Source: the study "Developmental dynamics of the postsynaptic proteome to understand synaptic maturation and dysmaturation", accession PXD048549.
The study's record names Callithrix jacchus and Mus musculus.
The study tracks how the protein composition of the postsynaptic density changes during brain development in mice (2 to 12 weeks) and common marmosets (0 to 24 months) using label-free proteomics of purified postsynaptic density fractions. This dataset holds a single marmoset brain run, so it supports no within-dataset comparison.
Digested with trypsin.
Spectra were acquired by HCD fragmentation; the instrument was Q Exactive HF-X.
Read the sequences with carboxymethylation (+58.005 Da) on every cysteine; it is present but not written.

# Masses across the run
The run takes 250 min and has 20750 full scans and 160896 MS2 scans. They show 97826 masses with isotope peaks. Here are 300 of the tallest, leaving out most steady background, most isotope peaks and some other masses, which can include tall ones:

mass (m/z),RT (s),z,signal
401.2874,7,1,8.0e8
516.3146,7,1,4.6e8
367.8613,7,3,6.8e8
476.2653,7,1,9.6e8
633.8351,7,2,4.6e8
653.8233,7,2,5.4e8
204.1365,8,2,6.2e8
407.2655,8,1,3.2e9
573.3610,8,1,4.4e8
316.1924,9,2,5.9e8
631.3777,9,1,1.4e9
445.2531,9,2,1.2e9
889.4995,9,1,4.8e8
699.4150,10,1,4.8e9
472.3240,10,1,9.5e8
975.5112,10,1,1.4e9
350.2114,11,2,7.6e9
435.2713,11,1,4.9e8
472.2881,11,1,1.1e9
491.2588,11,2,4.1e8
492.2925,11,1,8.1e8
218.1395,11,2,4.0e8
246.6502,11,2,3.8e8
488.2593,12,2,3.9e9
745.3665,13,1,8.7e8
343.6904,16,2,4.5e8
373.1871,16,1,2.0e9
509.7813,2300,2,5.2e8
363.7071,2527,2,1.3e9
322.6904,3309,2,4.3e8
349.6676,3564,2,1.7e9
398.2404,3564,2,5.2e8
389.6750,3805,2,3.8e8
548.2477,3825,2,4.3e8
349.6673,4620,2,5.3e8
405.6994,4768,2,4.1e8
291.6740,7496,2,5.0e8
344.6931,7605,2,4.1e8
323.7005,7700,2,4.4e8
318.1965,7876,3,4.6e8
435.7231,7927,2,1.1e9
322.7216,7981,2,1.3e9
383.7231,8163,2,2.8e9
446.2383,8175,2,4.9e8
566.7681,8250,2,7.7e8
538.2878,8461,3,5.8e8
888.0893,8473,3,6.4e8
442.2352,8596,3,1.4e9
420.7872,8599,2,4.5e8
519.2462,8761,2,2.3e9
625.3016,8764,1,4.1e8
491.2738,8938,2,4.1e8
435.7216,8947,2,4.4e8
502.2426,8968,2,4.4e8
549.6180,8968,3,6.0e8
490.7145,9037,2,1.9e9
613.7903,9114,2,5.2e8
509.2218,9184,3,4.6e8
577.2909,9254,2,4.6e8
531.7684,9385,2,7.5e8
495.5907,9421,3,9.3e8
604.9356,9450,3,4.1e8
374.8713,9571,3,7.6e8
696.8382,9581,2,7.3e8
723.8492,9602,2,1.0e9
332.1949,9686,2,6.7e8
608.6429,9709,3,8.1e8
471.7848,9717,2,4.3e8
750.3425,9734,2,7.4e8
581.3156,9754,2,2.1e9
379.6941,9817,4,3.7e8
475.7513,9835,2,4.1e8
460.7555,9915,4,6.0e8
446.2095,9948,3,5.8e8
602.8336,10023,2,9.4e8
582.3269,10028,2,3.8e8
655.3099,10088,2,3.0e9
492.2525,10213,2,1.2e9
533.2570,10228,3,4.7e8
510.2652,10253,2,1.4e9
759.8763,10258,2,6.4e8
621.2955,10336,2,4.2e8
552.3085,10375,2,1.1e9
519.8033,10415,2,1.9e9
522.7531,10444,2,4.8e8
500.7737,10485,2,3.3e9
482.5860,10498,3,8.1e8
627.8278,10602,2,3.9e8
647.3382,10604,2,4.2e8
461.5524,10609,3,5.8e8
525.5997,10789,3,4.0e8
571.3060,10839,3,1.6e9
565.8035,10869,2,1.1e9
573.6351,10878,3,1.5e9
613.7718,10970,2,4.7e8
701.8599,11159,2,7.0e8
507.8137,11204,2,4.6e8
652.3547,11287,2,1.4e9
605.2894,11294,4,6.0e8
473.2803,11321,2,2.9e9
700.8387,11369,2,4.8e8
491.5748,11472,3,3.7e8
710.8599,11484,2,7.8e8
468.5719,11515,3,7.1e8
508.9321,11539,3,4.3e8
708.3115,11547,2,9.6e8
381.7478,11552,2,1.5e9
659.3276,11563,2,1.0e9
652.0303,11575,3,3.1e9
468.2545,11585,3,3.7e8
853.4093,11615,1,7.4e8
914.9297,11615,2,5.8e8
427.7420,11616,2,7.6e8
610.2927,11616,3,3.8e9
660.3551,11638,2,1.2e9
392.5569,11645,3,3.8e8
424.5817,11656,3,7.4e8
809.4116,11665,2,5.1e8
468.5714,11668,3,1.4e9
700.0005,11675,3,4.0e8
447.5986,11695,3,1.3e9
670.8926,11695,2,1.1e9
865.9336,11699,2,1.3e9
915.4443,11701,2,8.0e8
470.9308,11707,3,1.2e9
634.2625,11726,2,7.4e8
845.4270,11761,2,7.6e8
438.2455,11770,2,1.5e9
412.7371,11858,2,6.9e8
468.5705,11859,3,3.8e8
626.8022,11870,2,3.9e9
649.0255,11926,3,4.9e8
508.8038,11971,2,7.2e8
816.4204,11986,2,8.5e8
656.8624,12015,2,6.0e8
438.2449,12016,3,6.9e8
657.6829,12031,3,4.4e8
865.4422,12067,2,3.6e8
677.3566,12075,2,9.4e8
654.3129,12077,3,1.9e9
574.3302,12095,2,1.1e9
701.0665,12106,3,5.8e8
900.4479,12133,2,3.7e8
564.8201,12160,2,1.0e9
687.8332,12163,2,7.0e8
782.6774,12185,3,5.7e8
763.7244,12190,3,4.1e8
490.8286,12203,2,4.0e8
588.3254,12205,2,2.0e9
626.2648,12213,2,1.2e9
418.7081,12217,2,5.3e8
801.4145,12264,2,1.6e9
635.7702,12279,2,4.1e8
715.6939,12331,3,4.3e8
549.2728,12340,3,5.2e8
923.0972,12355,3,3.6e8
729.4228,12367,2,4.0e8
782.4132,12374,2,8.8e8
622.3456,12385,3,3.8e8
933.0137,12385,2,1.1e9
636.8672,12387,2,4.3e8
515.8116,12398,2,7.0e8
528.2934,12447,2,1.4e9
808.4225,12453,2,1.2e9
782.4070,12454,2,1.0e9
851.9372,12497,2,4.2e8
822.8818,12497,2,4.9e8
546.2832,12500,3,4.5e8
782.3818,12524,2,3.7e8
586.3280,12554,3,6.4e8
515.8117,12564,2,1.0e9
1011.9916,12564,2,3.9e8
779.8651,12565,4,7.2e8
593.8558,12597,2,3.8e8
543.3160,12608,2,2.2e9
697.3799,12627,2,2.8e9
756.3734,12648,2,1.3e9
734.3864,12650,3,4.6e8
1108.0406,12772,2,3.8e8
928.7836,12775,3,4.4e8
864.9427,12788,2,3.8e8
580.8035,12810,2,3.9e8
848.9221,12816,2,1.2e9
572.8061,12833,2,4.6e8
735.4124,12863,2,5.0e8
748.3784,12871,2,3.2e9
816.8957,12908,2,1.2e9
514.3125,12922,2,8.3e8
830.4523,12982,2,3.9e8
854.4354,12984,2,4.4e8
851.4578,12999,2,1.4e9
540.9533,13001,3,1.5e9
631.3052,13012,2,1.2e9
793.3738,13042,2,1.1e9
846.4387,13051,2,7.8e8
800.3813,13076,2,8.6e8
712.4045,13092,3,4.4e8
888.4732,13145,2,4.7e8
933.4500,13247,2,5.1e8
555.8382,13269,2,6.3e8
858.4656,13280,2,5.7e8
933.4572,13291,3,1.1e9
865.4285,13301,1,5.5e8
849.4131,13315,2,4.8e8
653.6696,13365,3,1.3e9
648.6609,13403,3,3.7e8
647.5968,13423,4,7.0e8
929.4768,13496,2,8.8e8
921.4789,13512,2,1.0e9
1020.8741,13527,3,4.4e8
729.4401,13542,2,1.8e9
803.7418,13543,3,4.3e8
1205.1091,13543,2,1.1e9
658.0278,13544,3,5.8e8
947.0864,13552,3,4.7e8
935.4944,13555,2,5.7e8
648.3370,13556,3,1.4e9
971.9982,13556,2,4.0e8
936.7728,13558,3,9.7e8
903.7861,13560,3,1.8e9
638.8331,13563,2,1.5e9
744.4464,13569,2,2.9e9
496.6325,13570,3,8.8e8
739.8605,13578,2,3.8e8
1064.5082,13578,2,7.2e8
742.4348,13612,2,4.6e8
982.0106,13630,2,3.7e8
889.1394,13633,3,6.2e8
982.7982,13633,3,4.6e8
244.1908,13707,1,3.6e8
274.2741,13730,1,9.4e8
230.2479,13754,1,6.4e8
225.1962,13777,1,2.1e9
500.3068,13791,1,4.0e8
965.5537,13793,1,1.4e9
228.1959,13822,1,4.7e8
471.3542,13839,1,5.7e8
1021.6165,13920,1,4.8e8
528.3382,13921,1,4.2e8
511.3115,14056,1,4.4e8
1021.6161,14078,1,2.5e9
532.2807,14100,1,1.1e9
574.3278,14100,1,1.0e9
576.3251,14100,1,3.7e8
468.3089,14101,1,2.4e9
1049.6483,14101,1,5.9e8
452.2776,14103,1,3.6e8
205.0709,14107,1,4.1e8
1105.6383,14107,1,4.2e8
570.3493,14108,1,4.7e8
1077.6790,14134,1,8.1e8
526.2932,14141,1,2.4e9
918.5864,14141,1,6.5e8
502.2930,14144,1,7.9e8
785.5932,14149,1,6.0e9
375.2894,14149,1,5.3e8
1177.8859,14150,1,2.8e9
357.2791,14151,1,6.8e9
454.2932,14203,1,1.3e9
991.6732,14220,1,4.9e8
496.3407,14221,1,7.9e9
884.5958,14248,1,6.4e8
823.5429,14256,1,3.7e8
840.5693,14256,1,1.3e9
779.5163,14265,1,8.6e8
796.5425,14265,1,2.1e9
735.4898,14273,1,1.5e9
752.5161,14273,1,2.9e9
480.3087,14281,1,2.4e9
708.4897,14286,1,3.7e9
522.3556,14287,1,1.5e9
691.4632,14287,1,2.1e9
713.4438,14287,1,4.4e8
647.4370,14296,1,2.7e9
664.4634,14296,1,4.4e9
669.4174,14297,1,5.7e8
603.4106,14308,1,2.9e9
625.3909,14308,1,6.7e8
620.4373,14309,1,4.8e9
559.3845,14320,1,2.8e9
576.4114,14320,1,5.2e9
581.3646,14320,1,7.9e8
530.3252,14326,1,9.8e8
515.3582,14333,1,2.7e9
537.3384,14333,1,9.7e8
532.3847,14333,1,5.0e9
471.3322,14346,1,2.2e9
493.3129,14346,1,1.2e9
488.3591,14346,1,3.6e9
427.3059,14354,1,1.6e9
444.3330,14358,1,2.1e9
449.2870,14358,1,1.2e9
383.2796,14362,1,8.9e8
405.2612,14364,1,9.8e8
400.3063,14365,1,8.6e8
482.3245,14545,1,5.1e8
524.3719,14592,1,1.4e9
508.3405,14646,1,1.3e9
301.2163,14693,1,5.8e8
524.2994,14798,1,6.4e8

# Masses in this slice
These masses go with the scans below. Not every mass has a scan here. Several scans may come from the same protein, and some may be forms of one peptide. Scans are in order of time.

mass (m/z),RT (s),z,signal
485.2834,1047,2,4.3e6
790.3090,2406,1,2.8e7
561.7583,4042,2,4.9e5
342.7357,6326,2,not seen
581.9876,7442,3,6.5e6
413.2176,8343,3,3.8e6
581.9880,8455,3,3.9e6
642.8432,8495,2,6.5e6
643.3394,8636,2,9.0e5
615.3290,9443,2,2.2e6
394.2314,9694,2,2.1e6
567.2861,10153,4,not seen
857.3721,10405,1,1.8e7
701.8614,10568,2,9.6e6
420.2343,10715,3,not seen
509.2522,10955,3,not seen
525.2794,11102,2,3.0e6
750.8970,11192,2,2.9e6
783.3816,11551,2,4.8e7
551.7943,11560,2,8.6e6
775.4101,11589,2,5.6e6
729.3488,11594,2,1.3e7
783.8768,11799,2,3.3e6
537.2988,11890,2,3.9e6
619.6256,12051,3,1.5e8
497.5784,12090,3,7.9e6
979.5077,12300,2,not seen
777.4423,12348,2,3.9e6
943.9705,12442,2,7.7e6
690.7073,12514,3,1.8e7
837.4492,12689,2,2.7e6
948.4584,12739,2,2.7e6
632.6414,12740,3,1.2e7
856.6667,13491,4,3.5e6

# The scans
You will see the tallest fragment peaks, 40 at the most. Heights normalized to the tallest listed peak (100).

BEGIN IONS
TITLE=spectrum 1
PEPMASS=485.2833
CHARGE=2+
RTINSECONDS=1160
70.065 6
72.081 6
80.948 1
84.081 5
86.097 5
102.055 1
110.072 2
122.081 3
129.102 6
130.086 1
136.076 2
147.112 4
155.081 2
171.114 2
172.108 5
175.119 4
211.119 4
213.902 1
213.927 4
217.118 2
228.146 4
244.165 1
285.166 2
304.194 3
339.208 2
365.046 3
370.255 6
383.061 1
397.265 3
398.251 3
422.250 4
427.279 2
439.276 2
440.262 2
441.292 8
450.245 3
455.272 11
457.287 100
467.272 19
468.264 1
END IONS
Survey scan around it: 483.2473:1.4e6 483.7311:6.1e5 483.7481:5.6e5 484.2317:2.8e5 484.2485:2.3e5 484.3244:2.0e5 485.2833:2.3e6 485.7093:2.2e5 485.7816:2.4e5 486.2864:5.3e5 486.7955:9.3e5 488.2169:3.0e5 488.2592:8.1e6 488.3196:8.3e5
Proposed sequence: not identified

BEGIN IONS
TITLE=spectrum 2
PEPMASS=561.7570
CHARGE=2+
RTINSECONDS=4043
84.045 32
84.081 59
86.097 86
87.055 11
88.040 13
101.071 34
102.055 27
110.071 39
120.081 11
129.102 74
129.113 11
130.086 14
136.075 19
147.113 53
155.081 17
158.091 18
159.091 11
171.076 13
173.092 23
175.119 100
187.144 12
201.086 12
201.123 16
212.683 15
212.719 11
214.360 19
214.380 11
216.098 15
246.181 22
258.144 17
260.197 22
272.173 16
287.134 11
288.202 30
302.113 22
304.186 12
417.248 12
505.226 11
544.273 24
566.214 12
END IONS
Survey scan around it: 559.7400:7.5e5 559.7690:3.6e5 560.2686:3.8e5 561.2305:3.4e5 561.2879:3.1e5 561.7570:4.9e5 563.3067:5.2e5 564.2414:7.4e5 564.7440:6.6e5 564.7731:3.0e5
Proposed sequence: none found

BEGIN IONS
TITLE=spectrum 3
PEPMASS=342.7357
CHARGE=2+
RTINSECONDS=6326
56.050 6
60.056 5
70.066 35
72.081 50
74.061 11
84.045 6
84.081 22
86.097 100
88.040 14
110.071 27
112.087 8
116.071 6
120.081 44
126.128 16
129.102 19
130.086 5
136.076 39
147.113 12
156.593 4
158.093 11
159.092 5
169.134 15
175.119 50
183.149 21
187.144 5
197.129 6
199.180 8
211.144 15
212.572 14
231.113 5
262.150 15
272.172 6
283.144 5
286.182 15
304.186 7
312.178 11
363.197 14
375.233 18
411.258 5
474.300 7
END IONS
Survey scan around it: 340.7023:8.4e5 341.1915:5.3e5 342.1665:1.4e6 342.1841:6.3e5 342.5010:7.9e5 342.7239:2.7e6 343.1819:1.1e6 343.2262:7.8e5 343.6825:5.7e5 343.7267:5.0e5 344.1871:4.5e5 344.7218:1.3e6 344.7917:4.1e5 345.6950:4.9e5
Proposed sequence: no reliable match

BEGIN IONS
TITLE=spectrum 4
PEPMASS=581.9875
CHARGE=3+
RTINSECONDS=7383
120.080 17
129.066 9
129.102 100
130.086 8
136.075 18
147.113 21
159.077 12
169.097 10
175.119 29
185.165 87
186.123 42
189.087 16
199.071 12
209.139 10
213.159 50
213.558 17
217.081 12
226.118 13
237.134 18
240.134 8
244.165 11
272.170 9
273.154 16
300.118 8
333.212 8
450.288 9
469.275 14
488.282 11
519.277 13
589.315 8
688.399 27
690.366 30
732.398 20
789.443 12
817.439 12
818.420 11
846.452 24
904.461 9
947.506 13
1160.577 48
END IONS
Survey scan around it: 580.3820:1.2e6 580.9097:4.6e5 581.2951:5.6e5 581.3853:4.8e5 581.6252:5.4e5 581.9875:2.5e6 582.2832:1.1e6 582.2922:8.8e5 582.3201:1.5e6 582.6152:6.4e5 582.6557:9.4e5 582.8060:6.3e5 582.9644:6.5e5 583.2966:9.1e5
Proposed sequence: VLVSGKPAESSAVAATEK
Certainty: 60%
Protein: NADH dehydrogenase [ubiquinone] 1 alpha subcomplex subunit 7 (CD320, F6WY99), if the peptide is right
Peak labels: y1-H2O (129.102), y1-NH3 (130.086), y1 (147.113), a2 (185.165), b2 (213.159), int. SGK (273.154), y5 (519.277), y12 (1160.577)

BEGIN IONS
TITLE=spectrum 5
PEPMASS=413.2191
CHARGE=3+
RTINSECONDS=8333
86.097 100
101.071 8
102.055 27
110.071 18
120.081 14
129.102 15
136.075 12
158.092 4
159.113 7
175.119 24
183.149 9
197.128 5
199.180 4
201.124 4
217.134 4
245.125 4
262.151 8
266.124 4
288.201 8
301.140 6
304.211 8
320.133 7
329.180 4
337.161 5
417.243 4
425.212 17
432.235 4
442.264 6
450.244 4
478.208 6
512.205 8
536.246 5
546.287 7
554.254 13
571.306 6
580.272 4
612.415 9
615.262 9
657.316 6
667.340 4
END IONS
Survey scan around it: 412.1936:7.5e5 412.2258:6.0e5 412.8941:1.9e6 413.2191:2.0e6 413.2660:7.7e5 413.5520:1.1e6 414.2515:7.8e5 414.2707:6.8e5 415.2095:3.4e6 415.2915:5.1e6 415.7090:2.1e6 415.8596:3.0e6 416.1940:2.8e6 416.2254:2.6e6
Proposed sequence: KAEIELEYSR
Certainty: 99%
Protein: SLIT-ROBO Rho GTPase-activating protein 3 (SRGAP3, A0A8I3W0N8)
Peak labels: immonium L/I (86.097), immonium E (102.055), immonium Y (136.075), y1-NH3 (158.092), y1 (175.119), y2-NH3 (245.125), y2 (262.151), b3 (329.180), y3 (425.212), b4 (442.264), y4-H2O (536.246), y4 (554.254), b5 (571.306), y5 (667.340)

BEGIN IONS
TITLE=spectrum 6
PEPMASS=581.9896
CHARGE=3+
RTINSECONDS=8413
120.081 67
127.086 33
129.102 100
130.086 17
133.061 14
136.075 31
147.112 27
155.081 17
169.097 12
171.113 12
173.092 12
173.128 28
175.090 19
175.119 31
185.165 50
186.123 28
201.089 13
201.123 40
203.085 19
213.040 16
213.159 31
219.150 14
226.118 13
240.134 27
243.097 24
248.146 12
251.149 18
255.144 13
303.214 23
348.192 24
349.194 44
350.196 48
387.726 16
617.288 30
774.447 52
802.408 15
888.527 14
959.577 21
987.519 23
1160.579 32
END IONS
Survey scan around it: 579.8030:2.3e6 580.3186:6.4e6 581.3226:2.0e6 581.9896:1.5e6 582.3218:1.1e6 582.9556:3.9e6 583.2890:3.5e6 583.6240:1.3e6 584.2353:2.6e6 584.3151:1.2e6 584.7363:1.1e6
Proposed sequence: VLVSGKPAESSAVAATEK
Certainty: 60%
Protein: NADH dehydrogenase [ubiquinone] 1 alpha subcomplex subunit 7 (CD320, F6WY99), if the peptide is right
Peak labels: y1-H2O (129.102), y1-NH3 (130.086), y1 (147.112), a2 (185.165), b2 (213.159), y12 (1160.579)

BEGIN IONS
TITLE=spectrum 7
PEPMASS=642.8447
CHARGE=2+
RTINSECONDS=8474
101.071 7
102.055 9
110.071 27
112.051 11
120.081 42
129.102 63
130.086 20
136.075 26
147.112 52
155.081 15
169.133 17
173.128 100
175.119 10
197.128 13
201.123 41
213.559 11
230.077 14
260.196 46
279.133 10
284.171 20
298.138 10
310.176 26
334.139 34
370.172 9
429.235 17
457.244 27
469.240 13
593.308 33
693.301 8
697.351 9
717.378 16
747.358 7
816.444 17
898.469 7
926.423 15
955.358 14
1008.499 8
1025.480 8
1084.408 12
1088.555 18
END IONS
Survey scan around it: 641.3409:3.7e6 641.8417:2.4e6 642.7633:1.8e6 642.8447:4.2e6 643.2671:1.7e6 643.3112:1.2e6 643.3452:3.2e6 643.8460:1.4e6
Proposed sequence: VPGSQVEVNDIK
Certainty: 99%
Protein: SLIT-ROBO Rho GTPase-activating protein 3 (SRGAP3, A0A8I3W0N8)
Peak labels: immonium Q (101.071), immonium E (102.055), y1-H2O (129.102), y1-NH3 (130.086), y1 (147.112), a2 (169.133), b2 (197.128), y2 (260.196), int. PGSQ (370.172), b5 (469.240), y11 2+ (593.308), b7 (697.351), y6 (717.378), y7 (816.444), b10 (1025.480), y10 (1088.555)

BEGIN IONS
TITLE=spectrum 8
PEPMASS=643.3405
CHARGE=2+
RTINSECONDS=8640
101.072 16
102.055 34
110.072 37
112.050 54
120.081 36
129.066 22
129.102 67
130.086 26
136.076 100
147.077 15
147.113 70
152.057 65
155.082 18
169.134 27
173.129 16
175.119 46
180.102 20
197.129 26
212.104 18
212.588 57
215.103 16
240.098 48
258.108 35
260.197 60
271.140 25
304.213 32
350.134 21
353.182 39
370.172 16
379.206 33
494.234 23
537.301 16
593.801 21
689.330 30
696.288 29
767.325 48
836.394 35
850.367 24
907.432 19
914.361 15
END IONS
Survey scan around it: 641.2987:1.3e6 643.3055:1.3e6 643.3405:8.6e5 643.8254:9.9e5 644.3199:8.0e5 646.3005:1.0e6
Proposed sequence: VPGSQVEVN[Deamidated]DIK
Certainty: 40%
Lower-ranked matches: VPGSQ[Deamidated]VEVNDIK (prob. 10%); VPGSQVEVNDIK picked at isotope +1 (prob. 10%)
Protein: SLIT-ROBO Rho GTPase-activating protein 3 (SRGAP3, A0A8I3W0N8), if the peptide is right
Peak labels (first sequence): immonium Q (101.072), immonium E (102.055), y1-H2O (129.102), y1-NH3 (130.086), y1 (147.113), a2 (169.134), b2 (197.129), y2 (260.197), y11 2+ (593.801)

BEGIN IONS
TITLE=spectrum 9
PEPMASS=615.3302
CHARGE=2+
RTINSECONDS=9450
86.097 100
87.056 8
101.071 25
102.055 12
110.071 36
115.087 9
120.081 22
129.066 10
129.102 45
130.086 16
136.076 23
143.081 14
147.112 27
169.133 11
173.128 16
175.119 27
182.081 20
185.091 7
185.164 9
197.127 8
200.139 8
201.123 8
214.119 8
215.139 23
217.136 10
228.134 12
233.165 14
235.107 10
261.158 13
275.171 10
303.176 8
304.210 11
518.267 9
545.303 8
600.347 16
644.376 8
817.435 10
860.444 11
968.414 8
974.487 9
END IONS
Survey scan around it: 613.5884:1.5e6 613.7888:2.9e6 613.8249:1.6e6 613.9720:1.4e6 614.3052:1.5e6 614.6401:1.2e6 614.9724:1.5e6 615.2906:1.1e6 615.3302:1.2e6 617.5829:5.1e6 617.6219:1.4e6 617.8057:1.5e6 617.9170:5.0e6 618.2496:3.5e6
Proposed sequence: AALNSEVLEQR
Certainty: 99%
Protein: Shootin-1 (SHTN1, A0A8I3W709)
Peak labels: immonium L/I (86.097), immonium N (87.056), immonium Q (101.071), immonium E (102.055), a2 (115.087), b2 (143.081), y1 (175.119), y2 (303.176), y4 (545.303), y5 (644.376), y7 (860.444), y8 (974.487)

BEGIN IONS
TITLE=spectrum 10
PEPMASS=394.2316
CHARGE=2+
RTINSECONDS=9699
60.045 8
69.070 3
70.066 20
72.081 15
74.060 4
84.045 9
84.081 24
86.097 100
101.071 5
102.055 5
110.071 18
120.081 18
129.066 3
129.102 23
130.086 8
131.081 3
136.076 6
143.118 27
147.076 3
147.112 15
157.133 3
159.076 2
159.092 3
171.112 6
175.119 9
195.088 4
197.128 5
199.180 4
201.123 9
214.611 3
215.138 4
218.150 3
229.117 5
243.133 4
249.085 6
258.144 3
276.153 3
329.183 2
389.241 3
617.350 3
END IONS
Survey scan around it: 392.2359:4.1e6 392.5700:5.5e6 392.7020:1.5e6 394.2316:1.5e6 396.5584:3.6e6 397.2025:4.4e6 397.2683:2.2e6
Proposed sequence: GLDLLEK
Certainty: 35%
Lower-ranked matches: GIDILEK (prob. 10%)
I/L variants: identical fragment masses.
Protein: Immunoglobulin binding protein 1 (IGBP1, F7ICW4) (or a close relative), if the peptide is right
Peak labels (first sequence): immonium E-H2O (84.045), immonium K-NH3 (84.081), immonium L/I (86.097), immonium E (102.055), y1-H2O (129.102), y1-NH3 (130.086), a2 (143.118), y1 (147.112), b2 (171.112), int. LD-CO (201.123), int. LE-CO (215.138), int. LD (229.117), int. LE (243.133), a3 (258.144), y2 (276.153), y3 (389.241), y5 (617.350)

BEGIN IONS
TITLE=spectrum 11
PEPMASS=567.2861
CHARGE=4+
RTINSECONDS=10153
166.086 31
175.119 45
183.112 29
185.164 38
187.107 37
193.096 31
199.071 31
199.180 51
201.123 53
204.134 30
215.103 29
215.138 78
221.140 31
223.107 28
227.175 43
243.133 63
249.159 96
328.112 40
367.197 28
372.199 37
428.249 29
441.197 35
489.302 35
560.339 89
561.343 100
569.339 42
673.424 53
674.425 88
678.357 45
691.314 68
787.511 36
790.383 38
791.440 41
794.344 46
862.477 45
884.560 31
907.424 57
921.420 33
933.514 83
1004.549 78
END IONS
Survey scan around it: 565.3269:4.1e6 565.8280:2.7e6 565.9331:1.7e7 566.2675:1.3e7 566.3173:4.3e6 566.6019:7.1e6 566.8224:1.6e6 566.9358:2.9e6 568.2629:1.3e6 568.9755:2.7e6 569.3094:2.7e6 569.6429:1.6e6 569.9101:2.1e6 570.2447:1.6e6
Proposed sequence: YLIDVEGMRPDDAIELFNR
Certainty: 90%
Protein: RNA/RNP complex-1-interacting phosphatase (DUSP11, A0A2R8M5M4)
Peak labels: y1 (175.119), a2 (249.159), int. PDD (328.112), y5 (678.357), y6 (791.440), y7 (862.477)

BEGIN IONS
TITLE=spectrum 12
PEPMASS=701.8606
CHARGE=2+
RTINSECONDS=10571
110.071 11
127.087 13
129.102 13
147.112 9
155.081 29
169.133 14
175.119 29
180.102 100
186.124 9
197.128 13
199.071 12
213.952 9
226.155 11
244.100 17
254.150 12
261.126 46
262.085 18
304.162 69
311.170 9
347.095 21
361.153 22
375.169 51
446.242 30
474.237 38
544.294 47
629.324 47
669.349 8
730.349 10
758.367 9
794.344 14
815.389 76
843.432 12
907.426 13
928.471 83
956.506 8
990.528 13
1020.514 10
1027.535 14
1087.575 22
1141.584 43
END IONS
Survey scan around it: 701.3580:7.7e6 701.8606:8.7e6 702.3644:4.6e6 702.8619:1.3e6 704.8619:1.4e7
Proposed sequence: IM[Oxidation]NVIGEPIDER picked at isotope +1
Certainty: 90%
Protein: ATP synthase subunit beta (LOC100401662, F7E965)
Peak labels: y1 (175.119), b2-CH4SO (197.128), b2 (261.126), int. M[Oxidation]N (262.085), y2 (304.162), b3-CH4SO (311.170), int. M[Oxidation]NV (361.153), b3 (375.169), a4 (446.242), b4 (474.237), y5 (629.324), y6 (758.367), y7 (815.389), y8 (928.471), y9 (1027.535), y10 (1141.584)

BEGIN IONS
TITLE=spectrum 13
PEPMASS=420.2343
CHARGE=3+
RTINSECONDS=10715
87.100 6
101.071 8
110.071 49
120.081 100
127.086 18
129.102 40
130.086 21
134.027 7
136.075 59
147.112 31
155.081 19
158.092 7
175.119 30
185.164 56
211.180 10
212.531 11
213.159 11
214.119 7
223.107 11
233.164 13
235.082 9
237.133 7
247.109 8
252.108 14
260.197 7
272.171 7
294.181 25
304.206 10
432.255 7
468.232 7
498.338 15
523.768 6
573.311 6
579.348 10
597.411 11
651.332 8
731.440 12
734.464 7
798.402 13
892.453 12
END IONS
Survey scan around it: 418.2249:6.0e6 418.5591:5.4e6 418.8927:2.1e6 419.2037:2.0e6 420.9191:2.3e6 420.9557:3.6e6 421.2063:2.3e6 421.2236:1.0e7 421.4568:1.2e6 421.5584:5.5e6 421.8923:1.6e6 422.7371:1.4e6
Proposed sequence: VLGPCSDILKR
Certainty: 90%
Protein: cAMP-dependent protein kinase type I-alpha regulatory subunit (PRKAR1A, U3F3H5)
Peak labels: y1-NH3 (158.092), y1 (175.119), a2 (185.164), b2 (213.159), y9 2+ (523.768), y6 (731.440), y7 (892.453)

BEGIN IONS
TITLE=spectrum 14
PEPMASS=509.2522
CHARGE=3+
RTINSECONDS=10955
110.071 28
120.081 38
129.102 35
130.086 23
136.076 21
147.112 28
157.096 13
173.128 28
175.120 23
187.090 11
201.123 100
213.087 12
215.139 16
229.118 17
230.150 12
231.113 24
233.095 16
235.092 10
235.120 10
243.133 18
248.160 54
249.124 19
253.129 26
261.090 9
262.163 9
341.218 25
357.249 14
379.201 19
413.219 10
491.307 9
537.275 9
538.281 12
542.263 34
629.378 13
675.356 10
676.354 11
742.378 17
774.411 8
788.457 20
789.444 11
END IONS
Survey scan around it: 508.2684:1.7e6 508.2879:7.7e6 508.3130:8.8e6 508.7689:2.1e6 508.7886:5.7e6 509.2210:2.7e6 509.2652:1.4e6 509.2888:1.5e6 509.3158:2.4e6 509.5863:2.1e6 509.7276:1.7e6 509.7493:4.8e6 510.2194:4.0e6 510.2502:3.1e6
Proposed sequence: no reliable match

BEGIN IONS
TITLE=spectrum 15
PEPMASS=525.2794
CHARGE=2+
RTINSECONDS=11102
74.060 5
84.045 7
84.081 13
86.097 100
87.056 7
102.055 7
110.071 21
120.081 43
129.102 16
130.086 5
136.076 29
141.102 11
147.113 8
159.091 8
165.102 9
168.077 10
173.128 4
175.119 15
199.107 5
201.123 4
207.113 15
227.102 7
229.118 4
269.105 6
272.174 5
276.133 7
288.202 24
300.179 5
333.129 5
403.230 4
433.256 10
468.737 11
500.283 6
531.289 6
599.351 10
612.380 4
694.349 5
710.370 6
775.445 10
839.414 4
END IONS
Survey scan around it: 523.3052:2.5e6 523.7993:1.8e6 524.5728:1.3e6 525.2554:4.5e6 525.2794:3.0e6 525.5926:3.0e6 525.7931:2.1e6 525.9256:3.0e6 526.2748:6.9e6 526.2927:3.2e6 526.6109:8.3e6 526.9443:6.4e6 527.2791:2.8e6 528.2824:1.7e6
Proposed sequence: LPELFESSK
Certainty: 99%
Protein: Immunoglobulin binding protein 1 (IGBP1, F7ICW4)
Peak labels: immonium E-H2O (84.045), immonium K-NH3 (84.081), immonium L/I (86.097), immonium E (102.055), immonium F (120.081), y1-H2O (129.102), y1-NH3 (130.086), y1 (147.113), y8 2+ (468.737), y6 (710.370), y7 (839.414)

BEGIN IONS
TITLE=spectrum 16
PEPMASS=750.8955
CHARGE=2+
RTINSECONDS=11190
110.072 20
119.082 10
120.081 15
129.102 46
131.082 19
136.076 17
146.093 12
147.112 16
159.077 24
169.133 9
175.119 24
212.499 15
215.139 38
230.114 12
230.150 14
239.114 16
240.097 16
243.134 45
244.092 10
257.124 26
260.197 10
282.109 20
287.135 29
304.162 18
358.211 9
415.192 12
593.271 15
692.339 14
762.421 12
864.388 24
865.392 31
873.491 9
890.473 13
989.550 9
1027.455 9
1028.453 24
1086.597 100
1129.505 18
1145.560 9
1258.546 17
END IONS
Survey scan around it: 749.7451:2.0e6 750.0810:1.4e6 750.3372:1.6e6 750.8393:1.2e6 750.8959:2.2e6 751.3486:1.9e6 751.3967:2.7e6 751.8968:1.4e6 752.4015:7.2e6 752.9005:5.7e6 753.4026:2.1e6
Proposed sequence: SAQQPVQTELLMR
Certainty: 99%
Protein: SLIT-ROBO Rho GTPase-activating protein 3 (SRGAP3, A0A8I3W0N8)
Peak labels: a2 (131.082), b2 (159.077), y1 (175.119), b3 (287.135), b4 (415.192), y6 (762.421), y7 (890.473), y8 (989.550), y9 (1086.597)

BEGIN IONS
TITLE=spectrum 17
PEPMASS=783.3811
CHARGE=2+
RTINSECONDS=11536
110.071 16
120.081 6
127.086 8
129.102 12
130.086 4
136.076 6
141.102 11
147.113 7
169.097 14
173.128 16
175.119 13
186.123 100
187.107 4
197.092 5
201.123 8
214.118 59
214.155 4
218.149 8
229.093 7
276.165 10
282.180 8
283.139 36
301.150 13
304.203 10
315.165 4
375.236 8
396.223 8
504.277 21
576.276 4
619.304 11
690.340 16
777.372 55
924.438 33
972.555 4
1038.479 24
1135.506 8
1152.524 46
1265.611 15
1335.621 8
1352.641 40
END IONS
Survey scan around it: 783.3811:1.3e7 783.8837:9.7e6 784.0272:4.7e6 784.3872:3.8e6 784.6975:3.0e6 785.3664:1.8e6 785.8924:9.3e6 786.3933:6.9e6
Proposed sequence: NVSLNNFSADEVTR
Certainty: 99%
Protein: NADH dehydrogenase [ubiquinone] 1 alpha subcomplex subunit 2 (APBB3, A0A2R8N2P0)
Peak labels: immonium F (120.081), int. VS-H2O (169.097), int. SL-CO (173.128), y1 (175.119), a2 (186.123), int. VS (187.107), b2-NH3 (197.092), int. SL (201.123), b2 (214.118), int. NN (229.093), y2 (276.165), b3-H2O (283.139), b3 (301.150), int. SLN (315.165), y3 (375.236), b4-H2O (396.223), y4 (504.277), y5 (619.304), y6 (690.340), y7 (777.372), y8 (924.438), y9 (1038.479), y10-NH3 (1135.506), y10 (1152.524), y11 (1265.611), y12-NH3 (1335.621), y12 (1352.641)

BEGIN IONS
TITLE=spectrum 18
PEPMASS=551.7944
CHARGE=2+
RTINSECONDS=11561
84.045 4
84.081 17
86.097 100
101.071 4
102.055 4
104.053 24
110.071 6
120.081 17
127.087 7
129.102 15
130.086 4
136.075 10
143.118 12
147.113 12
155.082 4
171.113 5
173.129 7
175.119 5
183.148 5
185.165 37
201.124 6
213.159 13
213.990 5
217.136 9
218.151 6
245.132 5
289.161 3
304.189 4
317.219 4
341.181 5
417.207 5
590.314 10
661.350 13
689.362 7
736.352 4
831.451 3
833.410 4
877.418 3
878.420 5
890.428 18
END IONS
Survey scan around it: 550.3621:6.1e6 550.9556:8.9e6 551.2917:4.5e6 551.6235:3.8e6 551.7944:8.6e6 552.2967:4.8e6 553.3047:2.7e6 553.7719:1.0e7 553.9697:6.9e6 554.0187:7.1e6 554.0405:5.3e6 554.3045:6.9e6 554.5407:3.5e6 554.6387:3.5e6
Proposed sequence: VLGPCSDILK
Certainty: 90%
Protein: cAMP-dependent protein kinase type I-alpha regulatory subunit (PRKAR1A, U3F3H5)
Peak labels: immonium K-NH3 (84.081), immonium L/I (86.097), int. GP-CO (127.087), y1-H2O (129.102), y1-NH3 (130.086), int. LG-CO (143.118), y1 (147.113), int. GP (155.082), int. LG (171.113), a2 (185.165), b2 (213.159), y7 2+ (417.207), y6 (736.352), y7 (833.410), y8 (890.428)

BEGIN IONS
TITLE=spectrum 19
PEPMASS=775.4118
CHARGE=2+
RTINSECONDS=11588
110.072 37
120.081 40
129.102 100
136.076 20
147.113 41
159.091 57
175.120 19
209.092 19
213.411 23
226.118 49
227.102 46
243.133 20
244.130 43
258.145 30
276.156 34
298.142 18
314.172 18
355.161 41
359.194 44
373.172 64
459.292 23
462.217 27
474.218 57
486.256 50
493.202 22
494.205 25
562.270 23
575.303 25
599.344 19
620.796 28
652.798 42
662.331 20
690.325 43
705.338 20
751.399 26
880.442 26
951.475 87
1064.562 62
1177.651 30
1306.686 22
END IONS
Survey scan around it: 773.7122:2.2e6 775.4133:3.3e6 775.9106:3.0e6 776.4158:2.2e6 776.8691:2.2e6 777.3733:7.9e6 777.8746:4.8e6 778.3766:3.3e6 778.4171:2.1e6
Proposed sequence: DKEIIAEYEAQIK
Certainty: 99%
Protein: SLIT-ROBO Rho GTPase-activating protein 3 (SRGAP3, A0A8I3W0N8)
Peak labels: y1-H2O (129.102), immonium Y (136.076), y1 (147.113), b2-H2O (226.118), b2-NH3 (227.102), int. EI (243.133), b2 (244.130), int. KE (258.145), int. IAE (314.172), b3-H2O (355.161), b3 (373.172), y4 (459.292), b4 (486.256), b5 (599.344), y6 (751.399), y7 (880.442), y8 (951.475), y9 (1064.562), y10 (1177.651), y11 (1306.686)

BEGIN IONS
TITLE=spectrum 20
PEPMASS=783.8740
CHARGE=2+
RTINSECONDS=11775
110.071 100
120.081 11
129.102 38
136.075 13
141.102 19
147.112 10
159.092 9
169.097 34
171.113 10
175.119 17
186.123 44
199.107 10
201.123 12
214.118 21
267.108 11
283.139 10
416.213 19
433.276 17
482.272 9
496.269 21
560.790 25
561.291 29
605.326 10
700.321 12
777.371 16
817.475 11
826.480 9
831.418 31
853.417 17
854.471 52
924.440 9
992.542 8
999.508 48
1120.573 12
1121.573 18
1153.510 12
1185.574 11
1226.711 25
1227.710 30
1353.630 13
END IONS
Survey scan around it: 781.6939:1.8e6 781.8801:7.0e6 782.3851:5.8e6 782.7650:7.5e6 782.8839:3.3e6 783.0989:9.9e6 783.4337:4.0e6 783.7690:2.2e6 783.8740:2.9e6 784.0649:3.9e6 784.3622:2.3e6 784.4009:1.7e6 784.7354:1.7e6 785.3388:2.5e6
Relative to scan 17, this peptide measures about 0.99 Da heavier. Recurring here: that scan's b2, y1, y7 and y8. Shifted by that mass: that scan's y10 to 1153.510, y12 to 1353.630.
Proposed sequence: NVSLN[Deamidated]NFSADEVTR
Certainty: 50%
Lower-ranked matches: NVSLNN[Deamidated]FSADEVTR (prob. 35%)
Too few site-determining ions to place the modification firmly.
Protein: NADH dehydrogenase [ubiquinone] 1 alpha subcomplex subunit 2 (APBB3, A0A2R8N2P0)
Peak labels (first sequence): immonium F (120.081), y1 (175.119), a2 (186.123), b2 (214.118), b3-H2O (283.139), y7 (777.371), y8 (924.440), y10 (1153.510), y12 (1353.630)

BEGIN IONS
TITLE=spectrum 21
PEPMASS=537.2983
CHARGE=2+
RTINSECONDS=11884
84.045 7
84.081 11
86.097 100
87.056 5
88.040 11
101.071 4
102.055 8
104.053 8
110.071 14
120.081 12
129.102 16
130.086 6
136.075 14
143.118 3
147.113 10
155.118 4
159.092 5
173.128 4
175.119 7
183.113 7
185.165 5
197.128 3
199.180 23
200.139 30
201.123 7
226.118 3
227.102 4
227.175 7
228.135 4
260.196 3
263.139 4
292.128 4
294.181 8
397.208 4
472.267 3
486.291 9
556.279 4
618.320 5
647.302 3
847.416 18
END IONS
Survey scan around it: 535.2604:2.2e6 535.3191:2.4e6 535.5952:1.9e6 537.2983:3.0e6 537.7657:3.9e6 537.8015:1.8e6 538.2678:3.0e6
Proposed sequence: ILSLCPEIK
Certainty: 99%
Protein: Pyridoxal phosphate homeostasis protein (PLPBP, F7I3A2)
Peak labels: immonium E-H2O (84.045), immonium K-NH3 (84.081), immonium L/I (86.097), immonium E (102.055), y1-H2O (129.102), y1-NH3 (130.086), y1 (147.113), int. LS-CO (173.128), int. LS-H2O (183.113), a2 (199.180), int. LS (201.123), int. PE (227.102), b2 (227.175), y2 (260.196), y4 (486.291), y5 (647.302), y7 (847.416)

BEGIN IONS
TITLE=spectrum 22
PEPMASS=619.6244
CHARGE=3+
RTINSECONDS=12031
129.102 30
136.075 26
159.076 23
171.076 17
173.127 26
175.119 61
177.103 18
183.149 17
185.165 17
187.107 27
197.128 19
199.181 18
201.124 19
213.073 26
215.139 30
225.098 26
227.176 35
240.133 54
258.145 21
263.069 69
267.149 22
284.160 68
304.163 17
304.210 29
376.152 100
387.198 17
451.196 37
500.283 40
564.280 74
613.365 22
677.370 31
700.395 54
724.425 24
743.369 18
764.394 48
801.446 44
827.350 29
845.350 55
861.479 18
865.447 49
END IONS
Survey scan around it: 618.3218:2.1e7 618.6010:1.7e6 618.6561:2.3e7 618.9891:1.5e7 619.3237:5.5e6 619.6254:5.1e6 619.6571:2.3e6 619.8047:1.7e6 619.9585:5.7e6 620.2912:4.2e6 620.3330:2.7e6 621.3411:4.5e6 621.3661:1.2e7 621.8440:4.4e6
Proposed sequence: no peptide assigned

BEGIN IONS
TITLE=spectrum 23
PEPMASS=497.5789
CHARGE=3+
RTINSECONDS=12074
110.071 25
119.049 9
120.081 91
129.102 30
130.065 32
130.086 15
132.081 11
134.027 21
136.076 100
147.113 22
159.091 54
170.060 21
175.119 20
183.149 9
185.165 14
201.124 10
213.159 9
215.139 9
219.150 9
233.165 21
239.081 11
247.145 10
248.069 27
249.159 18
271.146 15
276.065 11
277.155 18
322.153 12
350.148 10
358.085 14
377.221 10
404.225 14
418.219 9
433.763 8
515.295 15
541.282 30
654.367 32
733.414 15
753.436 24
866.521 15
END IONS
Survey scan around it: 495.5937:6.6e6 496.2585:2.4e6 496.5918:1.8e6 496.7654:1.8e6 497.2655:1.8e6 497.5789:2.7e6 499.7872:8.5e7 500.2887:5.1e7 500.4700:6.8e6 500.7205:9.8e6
Proposed sequence: NCWYLVLHQTR
Certainty: 99%
Protein: SLIT-ROBO Rho GTPase-activating protein 3 (SRGAP3, A0A8I3W0N8)
Peak labels: immonium H (110.071), immonium Y (136.076), immonium W (159.091), y1 (175.119), int. LV-CO (185.165), int. LV (213.159), a2 (248.069), int. YL-CO (249.159), y4 2+ (271.146), b2 (276.065), int. YL (277.155), int. WY-CO (322.153), int. WY (350.148), y6 2+ (377.221), y3 (404.225), y7 2+ (433.763), y8 2+ (515.295), y4 (541.282), y5 (654.367), y6 (753.436), y7 (866.521)

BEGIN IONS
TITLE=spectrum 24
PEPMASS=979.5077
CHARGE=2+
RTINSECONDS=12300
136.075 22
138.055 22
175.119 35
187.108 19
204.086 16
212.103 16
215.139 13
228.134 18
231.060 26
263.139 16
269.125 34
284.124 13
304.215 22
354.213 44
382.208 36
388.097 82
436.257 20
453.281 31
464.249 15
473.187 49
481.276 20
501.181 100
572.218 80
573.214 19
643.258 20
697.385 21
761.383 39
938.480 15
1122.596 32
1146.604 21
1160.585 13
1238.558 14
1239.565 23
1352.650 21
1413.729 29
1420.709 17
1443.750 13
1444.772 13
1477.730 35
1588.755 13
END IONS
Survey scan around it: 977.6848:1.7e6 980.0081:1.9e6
Proposed sequence: GPNIVGPYGTLQPIADAM[Oxidation]K
Certainty: 90%
Protein: NADH-ubiquinone oxidoreductase chain 1 (ND1, E1CJA9)
Peak labels: immonium Y (136.075), b3 (269.125), a4 (354.213), b4 (382.208), a5 (453.281), b5-NH3 (464.249), b5 (481.276), y7-CH4SO (697.385), y7 (761.383), y11 (1160.585), y14-CH4SO (1413.729), y13 (1420.709), y14 (1477.730)

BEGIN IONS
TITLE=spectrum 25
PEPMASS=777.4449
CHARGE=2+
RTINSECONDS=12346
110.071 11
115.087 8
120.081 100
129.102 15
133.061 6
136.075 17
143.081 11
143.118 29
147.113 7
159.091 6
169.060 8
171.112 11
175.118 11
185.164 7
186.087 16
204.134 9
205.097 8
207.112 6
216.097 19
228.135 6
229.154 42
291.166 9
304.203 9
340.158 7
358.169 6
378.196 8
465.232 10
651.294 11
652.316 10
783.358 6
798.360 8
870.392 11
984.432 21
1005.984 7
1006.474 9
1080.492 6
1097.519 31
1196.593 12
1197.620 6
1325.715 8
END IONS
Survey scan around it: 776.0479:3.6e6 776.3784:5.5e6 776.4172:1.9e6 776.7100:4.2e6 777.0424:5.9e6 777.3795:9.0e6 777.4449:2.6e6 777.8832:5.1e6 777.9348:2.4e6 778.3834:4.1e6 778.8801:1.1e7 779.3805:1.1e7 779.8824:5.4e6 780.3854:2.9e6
Proposed sequence: KGPNIVGPYGTLQPI
Certainty: 40%
Protein: NADH-ubiquinone oxidoreductase chain 1 (ND1, E1CJA9), if the peptide is right
Peak labels: immonium Y (136.075), y2 (229.154), b13 (1325.715)

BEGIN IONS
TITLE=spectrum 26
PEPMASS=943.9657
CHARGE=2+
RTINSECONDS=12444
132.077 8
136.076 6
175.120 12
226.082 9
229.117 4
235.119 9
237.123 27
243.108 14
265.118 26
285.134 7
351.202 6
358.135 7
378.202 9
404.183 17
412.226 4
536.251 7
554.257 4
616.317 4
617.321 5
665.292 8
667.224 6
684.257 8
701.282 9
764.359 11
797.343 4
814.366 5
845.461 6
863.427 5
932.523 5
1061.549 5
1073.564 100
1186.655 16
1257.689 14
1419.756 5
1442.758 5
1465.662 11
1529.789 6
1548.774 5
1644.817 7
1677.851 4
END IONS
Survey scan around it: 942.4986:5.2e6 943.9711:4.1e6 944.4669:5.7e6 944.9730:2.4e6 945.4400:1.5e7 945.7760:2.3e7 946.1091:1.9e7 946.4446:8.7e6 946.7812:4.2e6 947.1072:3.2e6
Proposed sequence: NQDSGQAIPLVVESCIR
Certainty: 99%
Protein: SLIT-ROBO Rho GTPase-activating protein 3 (SRGAP3, A0A8I3W0N8)
Peak labels: y1 (175.120), b2-NH3 (226.082), int. VE (229.117), b2 (243.108), b3 (358.135), y4 (536.251), y5 (665.292), b7-NH3 (684.257), b7 (701.282), y6 (764.359), b8-NH3 (797.343), b8 (814.366), y7 (863.427), y9 (1073.564), y10 (1186.655), y11 (1257.689), y13 (1442.758), y14 (1529.789), y15 (1644.817)

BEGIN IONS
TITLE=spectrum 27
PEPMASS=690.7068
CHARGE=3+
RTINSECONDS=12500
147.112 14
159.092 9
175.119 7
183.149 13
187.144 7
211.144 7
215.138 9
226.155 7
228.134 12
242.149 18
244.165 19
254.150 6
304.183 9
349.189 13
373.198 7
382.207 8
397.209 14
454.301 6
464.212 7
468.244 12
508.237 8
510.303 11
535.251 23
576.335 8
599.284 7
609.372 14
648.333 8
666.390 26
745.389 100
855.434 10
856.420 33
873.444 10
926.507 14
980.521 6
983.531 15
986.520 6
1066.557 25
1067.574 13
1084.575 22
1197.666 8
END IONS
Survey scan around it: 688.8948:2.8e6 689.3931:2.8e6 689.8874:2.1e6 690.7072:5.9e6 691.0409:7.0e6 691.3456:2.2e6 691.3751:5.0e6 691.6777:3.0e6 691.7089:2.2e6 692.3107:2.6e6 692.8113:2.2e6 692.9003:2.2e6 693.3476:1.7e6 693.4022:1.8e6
Proposed sequence: KGPNIVGPYGTLQPIADAMK
Certainty: 99%
Protein: NADH-ubiquinone oxidoreductase chain 1 (ND1, E1CJA9)
Peak labels: y1 (147.112), int. PI-CO (183.149), int. TL-CO (187.144), int. PI (211.144), int. TL (215.138), int. NI (228.134), int. LQ (242.149), int. VGP (254.150), y3 (349.189), y7 2+ (373.198), int. GPNI (382.207), int. PIAD (397.209), y4 (464.212), int. PIADA (468.244), b5 (510.303), y5 (535.251), int. PIADAM (599.284), b6 (609.372), y6 (648.333), b7 (666.390), y7 (745.389), y8-H2O (855.434), y8-NH3 (856.420), y8 (873.444), b9 (926.507), b10 (983.531), y9 (986.520), b11-H2O (1066.557), b11 (1084.575), b12 (1197.666)

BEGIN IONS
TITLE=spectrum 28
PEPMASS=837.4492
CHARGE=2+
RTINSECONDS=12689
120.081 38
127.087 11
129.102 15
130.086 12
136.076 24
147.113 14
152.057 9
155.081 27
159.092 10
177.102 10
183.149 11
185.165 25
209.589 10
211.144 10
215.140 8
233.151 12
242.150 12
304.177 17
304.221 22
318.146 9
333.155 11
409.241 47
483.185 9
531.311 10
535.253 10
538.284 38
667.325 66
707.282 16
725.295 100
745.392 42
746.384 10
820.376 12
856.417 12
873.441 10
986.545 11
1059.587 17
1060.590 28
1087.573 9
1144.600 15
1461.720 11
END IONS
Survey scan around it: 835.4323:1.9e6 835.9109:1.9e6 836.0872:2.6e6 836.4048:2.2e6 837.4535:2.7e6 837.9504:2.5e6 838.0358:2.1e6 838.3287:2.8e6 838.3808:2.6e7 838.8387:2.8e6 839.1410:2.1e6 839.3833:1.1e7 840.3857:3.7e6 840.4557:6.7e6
Against scan 27, this peptide measures about 396.21 Da lighter. Shared peaks include that scan's y1, y5, y7 and y8.
Proposed sequence: IVGPYGTLQPIADAMK
Certainty: 99%
Protein: NADH-ubiquinone oxidoreductase chain 1 (ND1, E1CJA9)
Peak labels: y1-H2O (129.102), y1-NH3 (130.086), immonium Y (136.076), y1 (147.113), a2 (185.165), int. GPY (318.146), y5 (535.253), y7 (745.392), y8-NH3 (856.417), y8 (873.441), y9 (986.545), y10 (1087.573), y11 (1144.600), y14 (1461.720)

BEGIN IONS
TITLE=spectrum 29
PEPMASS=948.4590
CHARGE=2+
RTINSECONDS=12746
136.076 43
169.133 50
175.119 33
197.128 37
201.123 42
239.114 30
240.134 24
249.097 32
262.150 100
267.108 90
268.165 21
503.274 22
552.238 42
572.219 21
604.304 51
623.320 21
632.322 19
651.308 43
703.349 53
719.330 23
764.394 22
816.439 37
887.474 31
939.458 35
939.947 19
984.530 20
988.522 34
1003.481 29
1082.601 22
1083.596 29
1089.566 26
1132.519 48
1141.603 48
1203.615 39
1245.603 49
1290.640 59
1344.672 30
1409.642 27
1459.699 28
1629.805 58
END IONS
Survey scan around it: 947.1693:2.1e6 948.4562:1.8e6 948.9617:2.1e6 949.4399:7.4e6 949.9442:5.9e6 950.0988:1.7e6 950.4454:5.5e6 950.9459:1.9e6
Proposed sequence: HEGLDVIENAVDNLDSR
Certainty: 99%
Protein: SLIT-ROBO Rho GTPase-activating protein 3 (SRGAP3, A0A8I3W0N8)
Peak labels: y1 (175.119), a2 (239.114), b2-H2O (249.097), y2 (262.150), b2 (267.108), b5 (552.238), y5 (604.304), b6 (651.308), y6 (719.330), b7 (764.394), parent-H2O 2+ (939.458), parent-NH3 2+ (939.947), y9 (1003.481), y10 (1132.519), y11 (1245.603), y12 (1344.672), y13 (1459.699), y15 (1629.805)

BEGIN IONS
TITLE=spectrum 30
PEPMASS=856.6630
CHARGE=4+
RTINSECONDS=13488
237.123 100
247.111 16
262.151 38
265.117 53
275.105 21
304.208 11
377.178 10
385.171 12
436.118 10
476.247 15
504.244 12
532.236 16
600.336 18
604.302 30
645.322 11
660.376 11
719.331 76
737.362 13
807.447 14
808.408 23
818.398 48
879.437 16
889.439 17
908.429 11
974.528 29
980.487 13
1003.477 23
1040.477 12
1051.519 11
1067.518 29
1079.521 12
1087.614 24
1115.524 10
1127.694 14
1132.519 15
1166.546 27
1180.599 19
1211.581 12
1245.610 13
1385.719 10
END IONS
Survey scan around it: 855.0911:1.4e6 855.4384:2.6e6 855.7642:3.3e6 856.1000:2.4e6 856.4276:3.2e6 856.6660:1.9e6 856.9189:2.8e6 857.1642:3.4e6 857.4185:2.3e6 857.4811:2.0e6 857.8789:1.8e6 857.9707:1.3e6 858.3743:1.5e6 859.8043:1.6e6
Compared with scan 29, this peptide measures about 1527.72 Da heavier. The peaks in common include that scan's y2, y5, y6, y9, y10 and y11.
Proposed sequence: TYLSAEYNLETSRHEGLDVIENAVDNLDSR
Certainty: 90%
Protein: SLIT-ROBO Rho GTPase-activating protein 3 (SRGAP3, A0A8I3W0N8)
Peak labels: a2 (237.123), y2 (262.151), b2 (265.117), y3 (377.178), y5 (604.302), y6 (719.331), y7 (818.398), y8 (889.439), y9 (1003.477), b18 2+ (1040.477), y10 (1132.519), y11 (1245.610)

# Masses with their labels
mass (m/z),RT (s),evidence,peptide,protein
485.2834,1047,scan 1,unlabelled,-
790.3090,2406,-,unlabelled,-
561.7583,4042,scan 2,unlabelled,-
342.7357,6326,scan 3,unlabelled,-
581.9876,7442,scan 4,VLVSGKPAESSAVAATEK (uncertain),"CD320, if the peptide is right"
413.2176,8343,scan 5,KAEIELEYSR,SRGAP3
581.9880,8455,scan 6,VLVSGKPAESSAVAATEK (uncertain),"CD320, if the peptide is right"
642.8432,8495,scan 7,VPGSQVEVNDIK,SRGAP3
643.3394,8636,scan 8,VPGSQVEVN[Deamidated]DIK (only a guess),"SRGAP3, if the peptide is right"
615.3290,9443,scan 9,AALNSEVLEQR,SHTN1
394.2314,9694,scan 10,GLDLLEK (only a guess),"IGBP1 (or a close relative), if the peptide is right"
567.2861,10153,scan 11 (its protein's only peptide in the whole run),YLIDVEGMRPDDAIELFNR,DUSP11 (rests on one peptide)
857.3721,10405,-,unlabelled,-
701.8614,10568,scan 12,IM[Oxidation]NVIGEPIDER picked at isotope +1,ATP synthase subunit beta (F7E965)
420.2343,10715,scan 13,VLGPCSDILKR,PRKAR1A
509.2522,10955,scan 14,unlabelled,-
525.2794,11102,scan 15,LPELFESSK,IGBP1
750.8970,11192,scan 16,SAQQPVQTELLMR,SRGAP3
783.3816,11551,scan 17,NVSLNNFSADEVTR,APBB3
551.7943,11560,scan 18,VLGPCSDILK,PRKAR1A
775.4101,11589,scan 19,DKEIIAEYEAQIK,SRGAP3
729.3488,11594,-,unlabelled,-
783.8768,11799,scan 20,NVSLN[Deamidated]NFSADEVTR (site uncertain),APBB3
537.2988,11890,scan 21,ILSLCPEIK,PLPBP
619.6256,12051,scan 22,unlabelled,-
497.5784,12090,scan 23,NCWYLVLHQTR,SRGAP3
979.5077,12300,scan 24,GPNIVGPYGTLQPIADAM[Oxidation]K,ND1
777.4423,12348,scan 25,KGPNIVGPYGTLQPI (only a guess),"ND1, if the peptide is right"
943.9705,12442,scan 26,NQDSGQAIPLVVESCIR,SRGAP3
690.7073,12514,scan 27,KGPNIVGPYGTLQPIADAMK,ND1
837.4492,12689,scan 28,IVGPYGTLQPIADAMK,ND1
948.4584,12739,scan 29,HEGLDVIENAVDNLDSR,SRGAP3
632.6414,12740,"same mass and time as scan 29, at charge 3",HEGLDVIENAVDNLDSR,SRGAP3
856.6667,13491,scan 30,TYLSAEYNLETSRHEGLDVIENAVDNLDSR,SRGAP3

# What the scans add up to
- Scans 5, 7, 16, 19, 23, 26, 29 and 30: 8 peptides of SLIT-ROBO Rho GTPase-activating protein 3 (SRGAP3, A0A8I3W0N8). These scans cover residues 10-22, 56-65, 97-107, 283-312, 346-358, 549-565 and 580-591 of its 1136 residues. Scan 8 may belong here too.
- Scans 13 and 18: 2 peptides of cAMP-dependent protein kinase type I-alpha regulatory subunit (PRKAR1A, U3F3H5). These scans cover residues 358-368 of its 381 residues.
- Scans 24, 27 and 28: 3 peptides of NADH-ubiquinone oxidoreductase chain 1 (ND1, E1CJA9). These scans cover residues 35-54 of its 318 residues. Scan 25 may belong here too.